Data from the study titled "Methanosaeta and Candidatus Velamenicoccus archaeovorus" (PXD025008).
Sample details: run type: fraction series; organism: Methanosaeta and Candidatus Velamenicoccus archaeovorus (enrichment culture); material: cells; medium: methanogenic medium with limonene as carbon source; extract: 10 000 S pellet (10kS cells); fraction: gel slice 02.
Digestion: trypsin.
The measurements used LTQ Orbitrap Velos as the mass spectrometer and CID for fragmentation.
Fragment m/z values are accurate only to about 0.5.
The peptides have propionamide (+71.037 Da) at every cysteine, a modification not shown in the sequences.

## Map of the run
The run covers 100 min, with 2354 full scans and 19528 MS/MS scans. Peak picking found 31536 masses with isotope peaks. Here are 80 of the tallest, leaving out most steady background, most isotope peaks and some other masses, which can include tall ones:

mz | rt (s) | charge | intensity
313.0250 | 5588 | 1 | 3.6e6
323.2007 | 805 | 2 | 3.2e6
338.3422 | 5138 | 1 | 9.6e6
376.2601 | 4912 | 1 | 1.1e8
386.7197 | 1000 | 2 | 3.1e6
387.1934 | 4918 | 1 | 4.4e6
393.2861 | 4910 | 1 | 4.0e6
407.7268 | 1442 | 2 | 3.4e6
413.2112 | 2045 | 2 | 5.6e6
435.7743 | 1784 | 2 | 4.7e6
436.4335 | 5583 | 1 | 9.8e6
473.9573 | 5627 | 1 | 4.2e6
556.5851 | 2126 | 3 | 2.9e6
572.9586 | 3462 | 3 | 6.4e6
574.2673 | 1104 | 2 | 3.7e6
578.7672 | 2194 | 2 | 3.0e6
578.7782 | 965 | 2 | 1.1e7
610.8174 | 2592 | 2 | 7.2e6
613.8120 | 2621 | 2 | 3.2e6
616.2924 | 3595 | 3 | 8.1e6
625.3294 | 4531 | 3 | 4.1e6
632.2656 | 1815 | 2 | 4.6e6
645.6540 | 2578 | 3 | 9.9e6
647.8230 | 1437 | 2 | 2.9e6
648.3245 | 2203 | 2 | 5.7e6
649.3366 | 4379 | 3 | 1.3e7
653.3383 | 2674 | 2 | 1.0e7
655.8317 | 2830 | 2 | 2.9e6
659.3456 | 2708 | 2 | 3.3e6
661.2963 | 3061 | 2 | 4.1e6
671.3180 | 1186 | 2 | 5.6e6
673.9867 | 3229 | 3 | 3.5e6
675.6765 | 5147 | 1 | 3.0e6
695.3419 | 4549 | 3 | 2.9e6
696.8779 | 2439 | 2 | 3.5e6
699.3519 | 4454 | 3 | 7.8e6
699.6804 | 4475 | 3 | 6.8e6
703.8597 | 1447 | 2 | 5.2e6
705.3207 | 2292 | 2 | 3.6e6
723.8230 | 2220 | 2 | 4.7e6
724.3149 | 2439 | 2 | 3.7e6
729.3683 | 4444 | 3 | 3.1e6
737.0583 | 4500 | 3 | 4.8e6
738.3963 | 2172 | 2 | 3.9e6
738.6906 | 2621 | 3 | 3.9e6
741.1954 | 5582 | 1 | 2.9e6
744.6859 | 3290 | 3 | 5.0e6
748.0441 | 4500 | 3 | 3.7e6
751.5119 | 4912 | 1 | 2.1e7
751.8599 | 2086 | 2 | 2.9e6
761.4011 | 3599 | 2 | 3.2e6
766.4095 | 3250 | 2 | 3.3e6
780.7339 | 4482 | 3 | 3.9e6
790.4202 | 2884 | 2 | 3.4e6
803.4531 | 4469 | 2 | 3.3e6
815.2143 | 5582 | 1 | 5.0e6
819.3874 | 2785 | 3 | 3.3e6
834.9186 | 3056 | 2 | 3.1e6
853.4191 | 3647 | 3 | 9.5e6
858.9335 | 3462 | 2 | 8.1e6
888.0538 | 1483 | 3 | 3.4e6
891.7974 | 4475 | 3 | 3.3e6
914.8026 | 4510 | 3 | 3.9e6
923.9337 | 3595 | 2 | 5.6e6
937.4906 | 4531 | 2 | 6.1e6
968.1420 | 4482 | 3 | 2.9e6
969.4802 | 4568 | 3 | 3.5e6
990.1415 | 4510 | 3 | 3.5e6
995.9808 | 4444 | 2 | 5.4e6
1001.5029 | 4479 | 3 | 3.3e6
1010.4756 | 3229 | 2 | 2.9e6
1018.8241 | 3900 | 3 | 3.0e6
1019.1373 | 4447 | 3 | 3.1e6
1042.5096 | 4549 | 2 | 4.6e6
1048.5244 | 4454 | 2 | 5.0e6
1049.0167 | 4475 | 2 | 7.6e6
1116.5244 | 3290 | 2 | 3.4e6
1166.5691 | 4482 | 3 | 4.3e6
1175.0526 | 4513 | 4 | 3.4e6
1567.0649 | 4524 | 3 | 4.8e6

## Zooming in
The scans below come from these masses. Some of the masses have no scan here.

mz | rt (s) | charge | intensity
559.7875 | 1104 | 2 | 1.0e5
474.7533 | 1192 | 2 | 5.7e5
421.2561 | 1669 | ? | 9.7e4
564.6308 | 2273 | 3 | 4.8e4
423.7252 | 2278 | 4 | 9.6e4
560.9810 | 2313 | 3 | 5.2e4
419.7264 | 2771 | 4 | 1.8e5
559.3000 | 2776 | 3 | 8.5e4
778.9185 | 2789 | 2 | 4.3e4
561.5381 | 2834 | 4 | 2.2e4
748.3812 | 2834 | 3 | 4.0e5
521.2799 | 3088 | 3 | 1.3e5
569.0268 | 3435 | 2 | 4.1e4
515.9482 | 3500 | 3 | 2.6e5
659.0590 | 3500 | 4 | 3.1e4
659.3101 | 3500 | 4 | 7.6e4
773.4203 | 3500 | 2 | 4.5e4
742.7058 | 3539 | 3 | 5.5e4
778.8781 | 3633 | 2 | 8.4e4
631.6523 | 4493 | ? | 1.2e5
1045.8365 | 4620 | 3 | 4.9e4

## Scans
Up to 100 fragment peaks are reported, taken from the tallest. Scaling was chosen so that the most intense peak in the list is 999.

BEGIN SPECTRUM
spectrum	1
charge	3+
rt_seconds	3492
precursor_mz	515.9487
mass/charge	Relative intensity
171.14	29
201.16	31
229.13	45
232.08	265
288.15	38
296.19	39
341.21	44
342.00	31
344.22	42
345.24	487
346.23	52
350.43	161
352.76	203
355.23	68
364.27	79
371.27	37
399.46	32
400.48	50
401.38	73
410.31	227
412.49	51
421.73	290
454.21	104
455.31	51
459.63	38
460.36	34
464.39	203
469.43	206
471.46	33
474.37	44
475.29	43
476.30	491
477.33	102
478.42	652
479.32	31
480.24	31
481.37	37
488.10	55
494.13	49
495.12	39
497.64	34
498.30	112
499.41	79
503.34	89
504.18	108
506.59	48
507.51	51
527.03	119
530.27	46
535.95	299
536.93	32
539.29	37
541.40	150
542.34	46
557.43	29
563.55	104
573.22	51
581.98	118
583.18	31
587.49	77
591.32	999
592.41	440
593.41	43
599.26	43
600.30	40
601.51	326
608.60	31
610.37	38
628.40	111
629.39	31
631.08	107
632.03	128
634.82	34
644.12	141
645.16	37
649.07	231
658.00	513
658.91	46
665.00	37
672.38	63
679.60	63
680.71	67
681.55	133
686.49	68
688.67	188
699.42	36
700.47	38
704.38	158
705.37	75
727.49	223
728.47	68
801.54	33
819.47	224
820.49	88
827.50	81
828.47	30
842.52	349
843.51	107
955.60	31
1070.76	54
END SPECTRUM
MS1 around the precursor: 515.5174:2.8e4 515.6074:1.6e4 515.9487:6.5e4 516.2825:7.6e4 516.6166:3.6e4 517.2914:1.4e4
Rank 1: GIKLESVDLDMLGR (secure, 99%)
Explained peaks:
- 591.32: y5
- 478.42: b9++
- 658.00: b12++
- 476.30: y4
- 345.24: y3
- 592.41: y5 M+1
- 842.52: b8
- 601.51: b11++
- 535.95: b10++
- 421.73: b8++
- 232.08: y2
- 649.07: b12-H2O++
- 410.31: y7++
- 819.47: y7
- 727.49: b7
- 469.43: b9-H2O++
- 352.76: y6++
- 688.67: y12++
- 704.38: y6
- 541.40: b5
- 527.03: b10-H2O++
- 628.40: b6
- 843.51: b8 M+1
- 477.33: y4 M+1
- 503.34: y9++
- 820.49: y7 M+1
- 364.27: b7++
- 705.37: y6 M+1
- 728.47: b7 M+1
- 542.34: b5 M+1
- 610.37: b6-H2O
- 955.60: b9
- 629.39: b6 M+1
- 171.14: b2

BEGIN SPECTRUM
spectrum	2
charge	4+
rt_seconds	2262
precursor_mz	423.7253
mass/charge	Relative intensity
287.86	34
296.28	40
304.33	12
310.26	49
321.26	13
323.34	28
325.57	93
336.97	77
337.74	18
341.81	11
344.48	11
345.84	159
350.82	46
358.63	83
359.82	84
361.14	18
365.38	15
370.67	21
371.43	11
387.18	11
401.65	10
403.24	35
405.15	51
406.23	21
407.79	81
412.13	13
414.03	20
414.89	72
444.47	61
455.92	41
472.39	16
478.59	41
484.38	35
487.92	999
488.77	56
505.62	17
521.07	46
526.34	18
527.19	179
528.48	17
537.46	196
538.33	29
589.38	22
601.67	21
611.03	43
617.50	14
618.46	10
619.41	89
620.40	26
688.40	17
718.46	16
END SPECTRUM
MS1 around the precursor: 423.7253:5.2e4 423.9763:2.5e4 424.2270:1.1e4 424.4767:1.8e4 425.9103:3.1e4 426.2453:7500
Rank 1: IKTEFVSM[Oxidation]VSHELR (secure, 99%)
Explained peaks:
- 487.92: y8++
- 537.46: y9++
- 527.19: y13+++
- 325.57: y8+++
- 619.41: b5
- 359.82: b6++
- 358.63: y9+++
- 407.79: y10+++
- 611.03: y10++
- 403.24: b7++
- 620.40: b5 M+1

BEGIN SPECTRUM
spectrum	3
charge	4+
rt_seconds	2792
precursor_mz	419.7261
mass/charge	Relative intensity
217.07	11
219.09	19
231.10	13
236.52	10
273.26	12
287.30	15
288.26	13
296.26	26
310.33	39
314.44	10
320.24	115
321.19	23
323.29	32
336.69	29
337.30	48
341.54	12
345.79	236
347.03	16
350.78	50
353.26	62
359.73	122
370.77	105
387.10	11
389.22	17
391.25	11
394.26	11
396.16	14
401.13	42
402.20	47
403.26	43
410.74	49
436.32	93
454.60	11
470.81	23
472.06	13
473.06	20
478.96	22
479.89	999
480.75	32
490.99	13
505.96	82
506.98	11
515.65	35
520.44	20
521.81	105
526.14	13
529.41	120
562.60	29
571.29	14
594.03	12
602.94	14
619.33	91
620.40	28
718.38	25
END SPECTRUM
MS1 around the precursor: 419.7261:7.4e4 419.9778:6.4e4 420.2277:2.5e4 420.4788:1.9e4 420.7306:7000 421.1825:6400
Relative to scan 2, the neutral mass is about 16.00 Da lighter. Shared peaks include scan 2's b5 and b6++. Shifted by that mass, divided by the ion's charge: that scan's y8++ to 479.89, y8+++ to 320.24, y9++ to 529.41, y13+++ to 521.81.
Rank 1: IKTEFVSMVSHELR (secure, 99%)
Explained peaks:
- 479.89: y8++
- 359.73: b6++
- 529.41: y9++
- 320.24: y8+++
- 370.77: y6++
- 521.81: y13+++
- 436.32: y7++
- 619.33: b5
- 310.33: b5++
- 620.40: b5 M+1
- 718.38: b6

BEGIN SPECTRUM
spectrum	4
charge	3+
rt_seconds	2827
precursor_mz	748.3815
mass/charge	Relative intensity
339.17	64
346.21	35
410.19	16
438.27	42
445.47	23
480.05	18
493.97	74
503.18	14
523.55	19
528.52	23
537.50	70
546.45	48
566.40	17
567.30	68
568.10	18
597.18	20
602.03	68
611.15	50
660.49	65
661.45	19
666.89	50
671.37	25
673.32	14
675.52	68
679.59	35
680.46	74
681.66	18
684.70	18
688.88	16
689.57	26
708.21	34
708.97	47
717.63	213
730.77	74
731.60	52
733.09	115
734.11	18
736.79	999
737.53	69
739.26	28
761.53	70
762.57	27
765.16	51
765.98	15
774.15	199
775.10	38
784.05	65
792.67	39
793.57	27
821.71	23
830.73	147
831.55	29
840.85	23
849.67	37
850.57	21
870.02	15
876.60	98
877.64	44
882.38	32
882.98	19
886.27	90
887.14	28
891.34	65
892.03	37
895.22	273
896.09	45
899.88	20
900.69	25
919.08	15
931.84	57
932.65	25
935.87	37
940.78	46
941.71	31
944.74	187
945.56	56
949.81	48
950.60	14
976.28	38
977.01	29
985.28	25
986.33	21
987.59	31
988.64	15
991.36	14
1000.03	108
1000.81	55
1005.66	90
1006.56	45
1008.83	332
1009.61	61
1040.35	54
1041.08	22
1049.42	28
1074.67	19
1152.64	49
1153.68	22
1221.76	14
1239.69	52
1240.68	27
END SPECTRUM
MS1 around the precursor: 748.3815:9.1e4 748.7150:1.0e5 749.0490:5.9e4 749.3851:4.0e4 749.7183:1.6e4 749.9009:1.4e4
Rank 1: QVQVEIIGHSFEDTNTVAQK (secure, 99%)
Explained peaks:
- 1008.83: y18++
- 895.22: y16++
- 717.63: y13++
- 774.15: y14++
- 944.74: y17++
- 830.73: y15++
- 733.09: b13-H2O++
- 876.60: y8
- 886.27: y16-H2O++
- 1005.66: y9
- 761.53: y7
- 660.49: y6
- 1239.69: y11
- 1152.64: y10
- 1006.56: y9 M+1
- 877.64: y8 M+1
- 346.21: y3
- 762.57: y7 M+1
- 1240.68: y11 M+1
- 445.47: y4
- 1153.68: y10 M+1
- 661.45: y6 M+1

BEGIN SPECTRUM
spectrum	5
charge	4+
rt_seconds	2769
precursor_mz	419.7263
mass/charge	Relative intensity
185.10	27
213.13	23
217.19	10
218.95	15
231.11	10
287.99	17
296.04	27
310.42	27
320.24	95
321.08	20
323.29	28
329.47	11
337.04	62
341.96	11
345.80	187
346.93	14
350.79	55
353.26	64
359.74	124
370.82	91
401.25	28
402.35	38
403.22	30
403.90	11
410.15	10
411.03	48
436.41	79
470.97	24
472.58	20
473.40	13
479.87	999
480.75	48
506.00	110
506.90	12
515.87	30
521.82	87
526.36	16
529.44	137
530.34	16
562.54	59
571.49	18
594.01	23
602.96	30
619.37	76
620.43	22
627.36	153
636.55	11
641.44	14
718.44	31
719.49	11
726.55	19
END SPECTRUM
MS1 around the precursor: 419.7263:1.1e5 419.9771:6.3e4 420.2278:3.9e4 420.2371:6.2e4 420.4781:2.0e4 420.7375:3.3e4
The same precursor as scan 3 and at about the same time. Shared peaks include scan 3's b6, b6++, y6++, y7++, y8++, y8+++, y9++ and y13+++.
Rank 1: IKTEFVSMVSHELR (secure, 99%)
Explained peaks:
- 479.87: y8++
- 529.44: y9++
- 359.74: b6++
- 320.24: y8+++
- 370.82: y6++
- 521.82: y13+++
- 436.41: y7++
- 619.37: b5
- 718.44: b6
- 602.96: y10++
- 620.43: b5 M+1
- 719.49: b6 M+1

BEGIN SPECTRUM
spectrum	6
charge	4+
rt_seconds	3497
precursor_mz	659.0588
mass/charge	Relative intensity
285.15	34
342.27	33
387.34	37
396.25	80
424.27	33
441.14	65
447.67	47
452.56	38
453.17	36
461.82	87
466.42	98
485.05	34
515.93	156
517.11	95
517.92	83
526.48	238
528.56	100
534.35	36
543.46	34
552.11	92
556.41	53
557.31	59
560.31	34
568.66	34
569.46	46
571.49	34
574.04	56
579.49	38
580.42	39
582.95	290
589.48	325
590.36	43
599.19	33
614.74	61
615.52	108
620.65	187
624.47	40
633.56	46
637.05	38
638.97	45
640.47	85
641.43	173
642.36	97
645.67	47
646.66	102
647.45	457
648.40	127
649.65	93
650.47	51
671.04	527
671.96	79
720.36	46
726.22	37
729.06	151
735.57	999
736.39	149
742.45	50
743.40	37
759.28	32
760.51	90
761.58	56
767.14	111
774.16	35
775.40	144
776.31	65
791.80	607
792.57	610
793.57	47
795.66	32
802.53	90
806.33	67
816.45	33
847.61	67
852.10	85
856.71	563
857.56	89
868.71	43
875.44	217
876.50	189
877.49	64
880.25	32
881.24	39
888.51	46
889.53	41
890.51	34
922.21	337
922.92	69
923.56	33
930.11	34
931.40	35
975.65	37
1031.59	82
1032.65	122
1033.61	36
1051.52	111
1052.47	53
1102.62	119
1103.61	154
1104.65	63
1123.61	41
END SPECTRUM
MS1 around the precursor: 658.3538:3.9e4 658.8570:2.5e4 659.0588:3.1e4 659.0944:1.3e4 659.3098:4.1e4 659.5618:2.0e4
Rank 1: TREFEQMEIEYFVRPEESDAK (secure, 99%)
Explained peaks:
- 735.57: y12++
- 791.80: y13++
- 856.71: y14++
- 671.04: y11++
- 647.45: b10++
- 922.21: y15++
- 589.48: y10++
- 582.95: b9++
- 526.48: b8++
- 620.65: b14+++
- 515.93: y9++
- 729.06: b11++
- 775.40: y7
- 1051.52: b8
- 528.56: y13+++
- 466.42: y8++
- 802.53: b12++
- 461.82: b7++
- 852.10: b13++
- 776.31: y7 M+1
- 1052.47: b8 M+1
- 387.34: b3
- 534.35: b4
- 931.40: y8

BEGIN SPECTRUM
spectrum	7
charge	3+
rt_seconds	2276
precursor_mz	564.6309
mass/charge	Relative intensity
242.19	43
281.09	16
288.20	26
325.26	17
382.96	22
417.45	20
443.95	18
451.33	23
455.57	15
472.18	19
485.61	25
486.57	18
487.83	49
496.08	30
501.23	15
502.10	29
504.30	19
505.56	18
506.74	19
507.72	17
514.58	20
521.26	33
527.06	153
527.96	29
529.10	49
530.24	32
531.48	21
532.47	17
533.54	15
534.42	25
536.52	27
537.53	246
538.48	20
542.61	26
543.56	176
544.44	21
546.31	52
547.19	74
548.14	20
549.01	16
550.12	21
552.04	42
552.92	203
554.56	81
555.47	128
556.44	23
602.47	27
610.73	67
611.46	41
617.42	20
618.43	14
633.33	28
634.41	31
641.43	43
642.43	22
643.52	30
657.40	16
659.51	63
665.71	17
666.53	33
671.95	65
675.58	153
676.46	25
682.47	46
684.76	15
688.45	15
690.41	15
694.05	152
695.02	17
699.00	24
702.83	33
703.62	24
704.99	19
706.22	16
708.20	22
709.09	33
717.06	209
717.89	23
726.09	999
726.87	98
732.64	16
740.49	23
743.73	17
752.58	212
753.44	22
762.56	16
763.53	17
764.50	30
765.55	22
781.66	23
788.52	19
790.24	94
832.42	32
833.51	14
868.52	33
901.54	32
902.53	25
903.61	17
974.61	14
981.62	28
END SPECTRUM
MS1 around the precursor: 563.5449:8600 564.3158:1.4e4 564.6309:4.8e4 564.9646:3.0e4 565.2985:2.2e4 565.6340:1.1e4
Rank 1: IKTEFVSM[Oxidation]VSHELR (secure, 99%)
Explained peaks:
- 726.09: y12++
- 537.53: y9++
- 717.06: y12-H2O++
- 675.58: y11++
- 694.05: b12-H2O++
- 790.24: y13++
- 554.56: y4
- 487.83: y8++
- 641.43: y5
- 242.19: b2
- 288.20: y2
- 740.49: y6
- 642.43: y5 M+1
- 417.45: y3

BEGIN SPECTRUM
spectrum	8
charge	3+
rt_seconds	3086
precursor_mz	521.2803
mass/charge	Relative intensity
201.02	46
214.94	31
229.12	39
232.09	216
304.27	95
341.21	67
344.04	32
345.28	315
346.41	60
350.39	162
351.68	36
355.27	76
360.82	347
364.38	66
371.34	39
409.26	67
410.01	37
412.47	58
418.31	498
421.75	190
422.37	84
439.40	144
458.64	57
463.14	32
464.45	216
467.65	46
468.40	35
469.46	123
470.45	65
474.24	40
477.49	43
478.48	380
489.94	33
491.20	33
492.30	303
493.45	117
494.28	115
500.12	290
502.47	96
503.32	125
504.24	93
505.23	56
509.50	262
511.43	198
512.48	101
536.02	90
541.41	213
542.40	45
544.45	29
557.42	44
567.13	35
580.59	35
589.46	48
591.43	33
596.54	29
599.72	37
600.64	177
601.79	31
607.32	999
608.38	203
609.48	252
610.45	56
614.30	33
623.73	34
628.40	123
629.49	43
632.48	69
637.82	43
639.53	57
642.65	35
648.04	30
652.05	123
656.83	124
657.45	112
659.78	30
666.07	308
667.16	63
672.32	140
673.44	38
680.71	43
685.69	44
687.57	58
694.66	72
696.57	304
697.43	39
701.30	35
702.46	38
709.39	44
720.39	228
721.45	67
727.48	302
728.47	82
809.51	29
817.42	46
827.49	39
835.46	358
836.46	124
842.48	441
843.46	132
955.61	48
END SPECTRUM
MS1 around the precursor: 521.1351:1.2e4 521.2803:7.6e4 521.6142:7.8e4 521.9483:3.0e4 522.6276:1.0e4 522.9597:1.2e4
Compared with scan 1, the neutral mass is about 15.99 Da heavier. The peaks in common include that scan's b7, b8, b8++, b9, b9++, b10++, y2 and y3. Moved by the same mass, divided by the ion's charge: scan 1's b11++ to 609.48, b12++ to 666.07, y4 to 492.30, y5 to 607.32, y6 to 720.39.
Rank 1: GIKLESVDLDM[Oxidation]LGR (secure, 99%)
Explained peaks:
- 607.32: y5
- 418.31: y7++
- 842.48: b8
- 478.48: b9++
- 835.46: y7
- 360.82: y6++
- 345.28: y3
- 666.07: b12++
- 696.57: y12++
- 492.30: y4
- 727.48: b7
- 609.48: b11++
- 720.39: y6
- 232.09: y2
- 541.41: b5
- 608.38: y5 M+1
- 511.43: y9++
- 421.75: b8++
- 843.46: b8 M+1
- 836.46: y7 M+1
- 628.40: b6
- 469.46: b9-H2O++
- 493.45: y4 M+1
- 502.47: y9-H2O++ or y13+++
- 304.27: y5++
- 536.02: b10++
- 728.47: b7 M+1
- 632.48: y11++
- 721.45: y6 M+1
- 955.61: b9
- 542.40: b5 M+1
- 629.49: b6 M+1
- 474.24: y4-H2O

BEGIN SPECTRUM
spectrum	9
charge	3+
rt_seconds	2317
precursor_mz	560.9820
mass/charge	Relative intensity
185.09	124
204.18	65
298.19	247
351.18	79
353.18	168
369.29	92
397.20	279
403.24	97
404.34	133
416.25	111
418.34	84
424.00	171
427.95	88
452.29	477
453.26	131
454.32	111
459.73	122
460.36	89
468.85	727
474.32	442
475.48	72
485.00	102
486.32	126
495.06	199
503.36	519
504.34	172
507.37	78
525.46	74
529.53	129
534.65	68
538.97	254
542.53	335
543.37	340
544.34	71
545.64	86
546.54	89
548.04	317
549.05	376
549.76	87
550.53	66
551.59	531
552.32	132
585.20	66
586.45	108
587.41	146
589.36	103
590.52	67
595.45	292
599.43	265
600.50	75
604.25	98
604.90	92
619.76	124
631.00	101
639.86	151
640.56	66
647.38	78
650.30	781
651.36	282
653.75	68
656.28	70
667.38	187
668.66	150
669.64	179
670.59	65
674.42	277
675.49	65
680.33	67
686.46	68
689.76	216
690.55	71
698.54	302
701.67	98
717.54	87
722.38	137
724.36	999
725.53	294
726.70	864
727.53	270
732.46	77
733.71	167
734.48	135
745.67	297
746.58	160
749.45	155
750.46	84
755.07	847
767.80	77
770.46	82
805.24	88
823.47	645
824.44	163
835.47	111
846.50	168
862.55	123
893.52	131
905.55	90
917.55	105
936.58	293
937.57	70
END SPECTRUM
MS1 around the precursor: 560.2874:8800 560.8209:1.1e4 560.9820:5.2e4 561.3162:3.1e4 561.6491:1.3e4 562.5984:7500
Rank 1: TAIAEHVITASIAQQK (secure, 99%)
Explained peaks:
- 755.07: y14++
- 468.85: b9++
- 474.32: y4
- 548.04: b11++
- 698.54: y13++
- 936.58: b9
- 674.42: y6
- 424.00: y8++
- 846.50: y8
- 639.86: b13++
- 587.41: y5
- 722.38: b7
- 486.32: b5
- 835.47: b8
- 403.24: y3
- 418.34: b8++
- 475.48: y4 M+1
- 937.57: b9 M+1
- 675.49: y6 M+1

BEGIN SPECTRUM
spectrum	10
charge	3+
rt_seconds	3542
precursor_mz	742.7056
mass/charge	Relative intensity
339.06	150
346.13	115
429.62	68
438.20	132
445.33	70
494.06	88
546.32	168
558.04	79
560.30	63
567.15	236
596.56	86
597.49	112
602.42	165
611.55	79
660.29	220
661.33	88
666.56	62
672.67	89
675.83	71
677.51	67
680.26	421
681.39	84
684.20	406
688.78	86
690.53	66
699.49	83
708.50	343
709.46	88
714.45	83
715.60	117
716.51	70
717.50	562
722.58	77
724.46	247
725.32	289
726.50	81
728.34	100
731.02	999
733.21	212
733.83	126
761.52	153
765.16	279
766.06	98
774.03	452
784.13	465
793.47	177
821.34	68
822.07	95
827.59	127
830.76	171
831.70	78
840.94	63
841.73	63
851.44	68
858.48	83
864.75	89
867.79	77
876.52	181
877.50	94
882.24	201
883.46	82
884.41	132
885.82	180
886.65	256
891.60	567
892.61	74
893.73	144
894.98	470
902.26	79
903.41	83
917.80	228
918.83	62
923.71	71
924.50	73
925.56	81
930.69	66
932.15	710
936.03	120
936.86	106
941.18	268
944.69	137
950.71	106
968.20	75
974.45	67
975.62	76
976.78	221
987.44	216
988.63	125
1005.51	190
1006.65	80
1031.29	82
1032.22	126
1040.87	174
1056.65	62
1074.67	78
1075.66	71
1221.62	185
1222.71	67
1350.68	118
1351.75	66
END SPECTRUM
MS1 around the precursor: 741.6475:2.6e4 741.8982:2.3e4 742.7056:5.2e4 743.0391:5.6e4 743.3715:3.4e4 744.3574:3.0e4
Against scan 4, this peptide measures about 17.03 Da lighter. Recurring here: scan 4's y7, y8, y9, y13++, y14++, y15++, y16++ and y17++.
Rank 1: [Gln->pyro-Glu]-QVQVEIIGHSFEDTNTVAQK (secure, 99%)
Explained peaks:
- 932.15: b17-H2O++
- 891.60: b16++
- 717.50: y13++
- 894.98: y16++
- 784.13: b14++
- 774.03: y14++
- 680.26: b6
- 708.50: y13-H2O++
- 941.18: b17++
- 724.46: b13-H2O++
- 567.15: b5
- 976.78: b18++
- 660.29: y6
- 987.44: b9
- 733.21: b13++
- 1005.51: y9
- 1221.62: b11
- 876.52: y8
- 793.47: b7
- 830.76: y15++
- 546.32: y5
- 602.42: b11-H2O++
- 761.52: y7
- 339.06: b3
- 944.69: y17++
- 438.20: b4
- 988.63: b9 M+1
- 1350.68: b12
- 346.13: y3
- 877.50: y8 M+1
- 661.33: y6 M+1
- 688.78: y12++
- 681.39: b6 M+1
- 1006.65: y9 M+1
- 1074.67: b10
- 675.83: b12++
- 445.33: y4
- 1222.71: b11 M+1
- 1351.75: b12 M+1
- 840.94: b15++

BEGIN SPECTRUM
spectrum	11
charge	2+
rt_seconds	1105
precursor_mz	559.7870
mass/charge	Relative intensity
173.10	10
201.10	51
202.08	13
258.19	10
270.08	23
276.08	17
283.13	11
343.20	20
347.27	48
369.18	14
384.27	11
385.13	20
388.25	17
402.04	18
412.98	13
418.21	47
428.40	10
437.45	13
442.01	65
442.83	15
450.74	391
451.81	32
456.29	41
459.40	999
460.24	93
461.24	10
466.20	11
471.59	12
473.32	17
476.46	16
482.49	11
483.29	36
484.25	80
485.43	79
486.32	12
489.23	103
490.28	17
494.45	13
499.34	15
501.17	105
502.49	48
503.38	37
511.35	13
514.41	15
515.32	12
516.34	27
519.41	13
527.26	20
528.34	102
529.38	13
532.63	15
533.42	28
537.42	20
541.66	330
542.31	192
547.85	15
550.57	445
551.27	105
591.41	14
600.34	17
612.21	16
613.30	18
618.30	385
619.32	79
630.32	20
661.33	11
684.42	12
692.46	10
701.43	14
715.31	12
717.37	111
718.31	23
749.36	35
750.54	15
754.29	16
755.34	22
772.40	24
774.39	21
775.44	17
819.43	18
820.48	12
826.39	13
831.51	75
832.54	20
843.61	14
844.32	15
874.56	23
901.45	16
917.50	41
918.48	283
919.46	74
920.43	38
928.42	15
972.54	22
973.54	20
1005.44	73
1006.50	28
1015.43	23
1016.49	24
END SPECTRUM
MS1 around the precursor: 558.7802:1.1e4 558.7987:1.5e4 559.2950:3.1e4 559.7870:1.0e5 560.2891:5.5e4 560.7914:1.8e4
Rank 1: LSSNVEAAAEK (secure, 99%)
Explained peaks:
- 550.57: p-H2O++
- 450.74: y9-H2O++
- 618.30: y6
- 918.48: y9
- 717.37: y7
- 501.17: b5
- 489.23: y5
- 484.25: b5-NH3
- 619.32: y6 M+1
- 831.51: y8
- 919.46: y9 M+1
- 1005.44: y10
- 201.10: b2
- 347.27: y3
- 418.21: y4
- 483.29: b5-H2O
- 1006.50: y10 M+1
- 772.40: b8
- 718.31: y7 M+1
- 270.08: b3-H2O
- 972.54: b10
- 755.34: b8-NH3
- 832.54: y8 M+1
- 490.28: y5 M+1

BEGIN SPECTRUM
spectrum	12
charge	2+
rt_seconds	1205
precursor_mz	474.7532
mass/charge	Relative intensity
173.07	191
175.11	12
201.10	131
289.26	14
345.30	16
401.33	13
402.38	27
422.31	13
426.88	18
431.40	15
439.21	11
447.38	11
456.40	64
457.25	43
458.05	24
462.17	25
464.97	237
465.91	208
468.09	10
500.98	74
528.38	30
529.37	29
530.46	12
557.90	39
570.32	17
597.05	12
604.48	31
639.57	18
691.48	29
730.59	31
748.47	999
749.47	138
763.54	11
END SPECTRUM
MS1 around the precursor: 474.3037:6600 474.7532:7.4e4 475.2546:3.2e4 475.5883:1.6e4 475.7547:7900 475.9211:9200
Rank 1: SIGSDSIAAK (secure, 99%)
Explained peaks:
- 748.47: y8
- 749.47: y8 M+1
- 201.10: b2
- 730.59: y8-H2O
- 604.48: y6
- 691.48: y7
- 402.38: y4
- 289.26: y3

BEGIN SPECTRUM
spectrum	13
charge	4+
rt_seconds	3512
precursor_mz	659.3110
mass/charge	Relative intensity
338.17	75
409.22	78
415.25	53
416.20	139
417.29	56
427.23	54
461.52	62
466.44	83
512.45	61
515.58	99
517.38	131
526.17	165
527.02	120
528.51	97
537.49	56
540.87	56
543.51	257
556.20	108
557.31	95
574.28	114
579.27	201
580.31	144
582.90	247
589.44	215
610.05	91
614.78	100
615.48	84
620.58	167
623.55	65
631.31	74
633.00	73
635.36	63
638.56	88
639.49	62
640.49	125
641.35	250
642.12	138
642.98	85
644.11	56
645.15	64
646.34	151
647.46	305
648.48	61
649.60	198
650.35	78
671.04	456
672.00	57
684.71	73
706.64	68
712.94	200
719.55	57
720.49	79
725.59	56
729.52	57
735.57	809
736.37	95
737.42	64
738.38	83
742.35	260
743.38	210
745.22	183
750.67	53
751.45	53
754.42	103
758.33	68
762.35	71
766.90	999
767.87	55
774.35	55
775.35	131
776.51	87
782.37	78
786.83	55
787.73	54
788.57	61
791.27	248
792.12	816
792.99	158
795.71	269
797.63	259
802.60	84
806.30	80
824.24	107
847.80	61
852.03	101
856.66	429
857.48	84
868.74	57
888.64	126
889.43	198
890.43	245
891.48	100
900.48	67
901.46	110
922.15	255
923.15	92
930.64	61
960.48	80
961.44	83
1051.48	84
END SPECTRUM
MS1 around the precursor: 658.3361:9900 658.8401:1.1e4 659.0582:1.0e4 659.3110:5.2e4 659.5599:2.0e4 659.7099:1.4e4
Rank 1: TREFEQMEIEYFVRPEESDAK with an M+1 precursor (secure, 99%)
Explained peaks:
- 792.12: y13++
- 735.57: y12++
- 671.04: y11++
- 856.66: y14++
- 647.46: b10++
- 922.15: y15++
- 791.27: b6
- 582.90: b9++
- 589.44: y10++
- 775.35: y7
- 852.03: b13++
- 802.60: b12++
- 1051.48: b8
- 774.35: b6-NH3

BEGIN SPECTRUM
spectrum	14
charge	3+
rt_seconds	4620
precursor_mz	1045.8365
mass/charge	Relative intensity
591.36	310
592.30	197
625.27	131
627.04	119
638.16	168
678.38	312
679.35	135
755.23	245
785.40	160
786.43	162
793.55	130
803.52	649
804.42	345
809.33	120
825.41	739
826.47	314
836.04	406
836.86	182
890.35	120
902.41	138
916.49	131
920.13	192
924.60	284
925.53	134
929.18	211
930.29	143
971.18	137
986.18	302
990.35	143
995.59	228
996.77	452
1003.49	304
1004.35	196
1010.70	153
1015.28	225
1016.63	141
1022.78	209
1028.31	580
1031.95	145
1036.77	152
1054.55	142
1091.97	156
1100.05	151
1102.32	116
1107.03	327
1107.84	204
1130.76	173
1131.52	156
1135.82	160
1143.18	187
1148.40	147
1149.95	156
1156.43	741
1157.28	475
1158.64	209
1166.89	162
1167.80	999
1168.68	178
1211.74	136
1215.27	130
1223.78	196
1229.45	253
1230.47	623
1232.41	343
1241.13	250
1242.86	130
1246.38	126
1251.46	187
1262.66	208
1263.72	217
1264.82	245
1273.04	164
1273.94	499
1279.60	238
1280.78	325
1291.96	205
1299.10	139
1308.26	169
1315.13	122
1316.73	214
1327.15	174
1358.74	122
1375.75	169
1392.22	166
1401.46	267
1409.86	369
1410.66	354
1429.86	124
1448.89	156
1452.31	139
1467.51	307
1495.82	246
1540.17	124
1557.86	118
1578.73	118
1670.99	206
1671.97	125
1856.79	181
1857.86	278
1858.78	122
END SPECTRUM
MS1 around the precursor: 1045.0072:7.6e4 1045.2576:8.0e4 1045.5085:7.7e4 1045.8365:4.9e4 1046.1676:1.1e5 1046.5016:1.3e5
Rank 1: EVLGQEFPDDPMAQLWGGIGAVFSSWNGK (probable, 90%)
Explained peaks:
- 1156.43: b22++
- 825.41: y7
- 803.52: b7
- 836.04: b15++
- 1409.86: b26++
- 804.42: b7 M+1
- 826.47: y7 M+1
- 678.38: y6
- 591.36: y5
- 1003.49: y19++
- 986.18: b18++
- 924.60: y8
- 1279.60: y13
- 995.59: y9
- 1316.73: b25++
- 929.18: b16++
- 1262.66: y13-NH3
- 920.13: b16-H2O++
- 786.43: b7-NH3
- 785.40: b7-H2O
- 679.35: y6 M+1
- 925.53: y8 M+1
- 1358.74: b12

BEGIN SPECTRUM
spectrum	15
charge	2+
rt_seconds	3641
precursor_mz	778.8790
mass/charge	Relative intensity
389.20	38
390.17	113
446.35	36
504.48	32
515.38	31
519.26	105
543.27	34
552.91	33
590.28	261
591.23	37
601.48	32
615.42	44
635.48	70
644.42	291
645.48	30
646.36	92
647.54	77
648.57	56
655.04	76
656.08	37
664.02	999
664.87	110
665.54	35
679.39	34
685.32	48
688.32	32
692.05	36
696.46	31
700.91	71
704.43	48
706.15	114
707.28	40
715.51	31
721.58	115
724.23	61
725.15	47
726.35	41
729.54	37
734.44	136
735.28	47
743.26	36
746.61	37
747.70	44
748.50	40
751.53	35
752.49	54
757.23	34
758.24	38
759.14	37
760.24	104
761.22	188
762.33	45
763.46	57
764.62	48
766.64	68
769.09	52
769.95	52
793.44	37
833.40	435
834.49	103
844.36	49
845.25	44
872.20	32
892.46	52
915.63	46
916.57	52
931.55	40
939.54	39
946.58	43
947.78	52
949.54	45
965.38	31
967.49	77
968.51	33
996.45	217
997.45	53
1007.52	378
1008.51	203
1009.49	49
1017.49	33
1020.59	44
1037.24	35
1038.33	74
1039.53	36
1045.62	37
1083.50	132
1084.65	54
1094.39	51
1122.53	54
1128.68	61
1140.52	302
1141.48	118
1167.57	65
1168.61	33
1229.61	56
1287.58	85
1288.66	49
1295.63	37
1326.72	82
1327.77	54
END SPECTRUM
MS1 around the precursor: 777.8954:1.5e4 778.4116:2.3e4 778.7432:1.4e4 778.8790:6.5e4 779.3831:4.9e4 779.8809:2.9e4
Rank 1: VGIFGSYGWAEGASR (secure, 99%)
Explained peaks:
- 833.40: y8
- 1140.52: y11
- 644.42: y12++
- 590.28: y6
- 996.45: y9
- 1083.50: y10
- 1141.48: y11 M+1
- 390.17: y4
- 519.26: y5
- 834.49: y8 M+1
- 1287.58: y12
- 967.49: b9
- 1167.57: b11
- 763.46: b8-H2O
- 1084.65: y10 M+1
- 1122.53: y11-H2O
- 997.45: y9 M+1
- 1288.66: y12 M+1
- 949.54: b9-H2O
- 1020.59: b10-H2O
- 591.23: y6 M+1
- 1295.63: b13
- 446.35: a5
- 543.27: b6-H2O
- 968.51: b9 M+1
- 1168.61: b11 M+1

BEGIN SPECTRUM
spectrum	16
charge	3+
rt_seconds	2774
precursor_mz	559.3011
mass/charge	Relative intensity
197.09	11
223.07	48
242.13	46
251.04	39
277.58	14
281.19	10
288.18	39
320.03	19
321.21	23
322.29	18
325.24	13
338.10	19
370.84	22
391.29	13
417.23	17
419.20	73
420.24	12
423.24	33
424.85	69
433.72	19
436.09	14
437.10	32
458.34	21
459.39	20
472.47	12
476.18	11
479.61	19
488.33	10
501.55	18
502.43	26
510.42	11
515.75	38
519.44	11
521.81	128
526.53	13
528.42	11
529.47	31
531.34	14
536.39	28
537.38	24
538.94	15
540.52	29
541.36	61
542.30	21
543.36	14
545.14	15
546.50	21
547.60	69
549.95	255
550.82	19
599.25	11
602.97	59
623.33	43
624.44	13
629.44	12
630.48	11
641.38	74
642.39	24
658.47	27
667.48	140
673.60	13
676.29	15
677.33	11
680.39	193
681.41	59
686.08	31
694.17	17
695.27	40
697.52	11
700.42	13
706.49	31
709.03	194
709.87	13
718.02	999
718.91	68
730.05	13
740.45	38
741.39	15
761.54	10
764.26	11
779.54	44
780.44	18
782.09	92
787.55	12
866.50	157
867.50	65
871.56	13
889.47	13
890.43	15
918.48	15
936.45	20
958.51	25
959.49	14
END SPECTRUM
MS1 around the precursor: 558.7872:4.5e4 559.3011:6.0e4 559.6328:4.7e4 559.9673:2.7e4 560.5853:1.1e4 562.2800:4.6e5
The same neutral mass as scan 5, at another charge and at about the same time. Recurring here: that scan's y9++, y10++ and y13+++.
Rank 1: IKTEFVSMVSHELR (secure, 99%)
Explained peaks:
- 718.02: y12++
- 709.03: y12-H2O++
- 667.48: y11++
- 521.81: y13+++
- 782.09: y13++
- 641.38: y5
- 602.97: y10++
- 242.13: b2
- 623.33: y5-H2O
- 288.18: y2
- 740.45: y6
- 529.47: y9++
- 958.51: y8
- 642.39: y5 M+1
- 936.45: b8
- 741.39: y6 M+1
- 959.49: y8 M+1
- 624.44: y5-H2O M+1

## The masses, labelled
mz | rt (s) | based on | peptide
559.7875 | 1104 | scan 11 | LSSNVEAAAEK
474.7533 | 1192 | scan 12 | SIGSDSIAAK
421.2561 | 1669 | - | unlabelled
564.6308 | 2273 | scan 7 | IKTEFVSM[Oxidation]VSHELR
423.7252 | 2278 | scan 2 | IKTEFVSM[Oxidation]VSHELR
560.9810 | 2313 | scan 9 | TAIAEHVITASIAQQK
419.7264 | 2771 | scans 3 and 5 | IKTEFVSMVSHELR
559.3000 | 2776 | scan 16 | IKTEFVSMVSHELR
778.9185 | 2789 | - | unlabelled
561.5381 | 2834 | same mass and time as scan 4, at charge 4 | QVQVEIIGHSFEDTNTVAQK
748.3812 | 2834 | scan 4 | QVQVEIIGHSFEDTNTVAQK
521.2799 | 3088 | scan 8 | GIKLESVDLDM[Oxidation]LGR
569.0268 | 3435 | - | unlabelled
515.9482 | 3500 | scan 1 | GIKLESVDLDMLGR
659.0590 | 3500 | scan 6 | TREFEQMEIEYFVRPEESDAK
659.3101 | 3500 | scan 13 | TREFEQMEIEYFVRPEESDAK with an M+1 precursor
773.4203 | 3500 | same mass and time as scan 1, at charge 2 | GIKLESVDLDMLGR
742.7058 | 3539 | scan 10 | [Gln->pyro-Glu]-QVQVEIIGHSFEDTNTVAQK
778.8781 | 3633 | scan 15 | VGIFGSYGWAEGASR
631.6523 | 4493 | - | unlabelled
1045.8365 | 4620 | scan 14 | EVLGQEFPDDPMAQLWGGIGAVFSSWNGK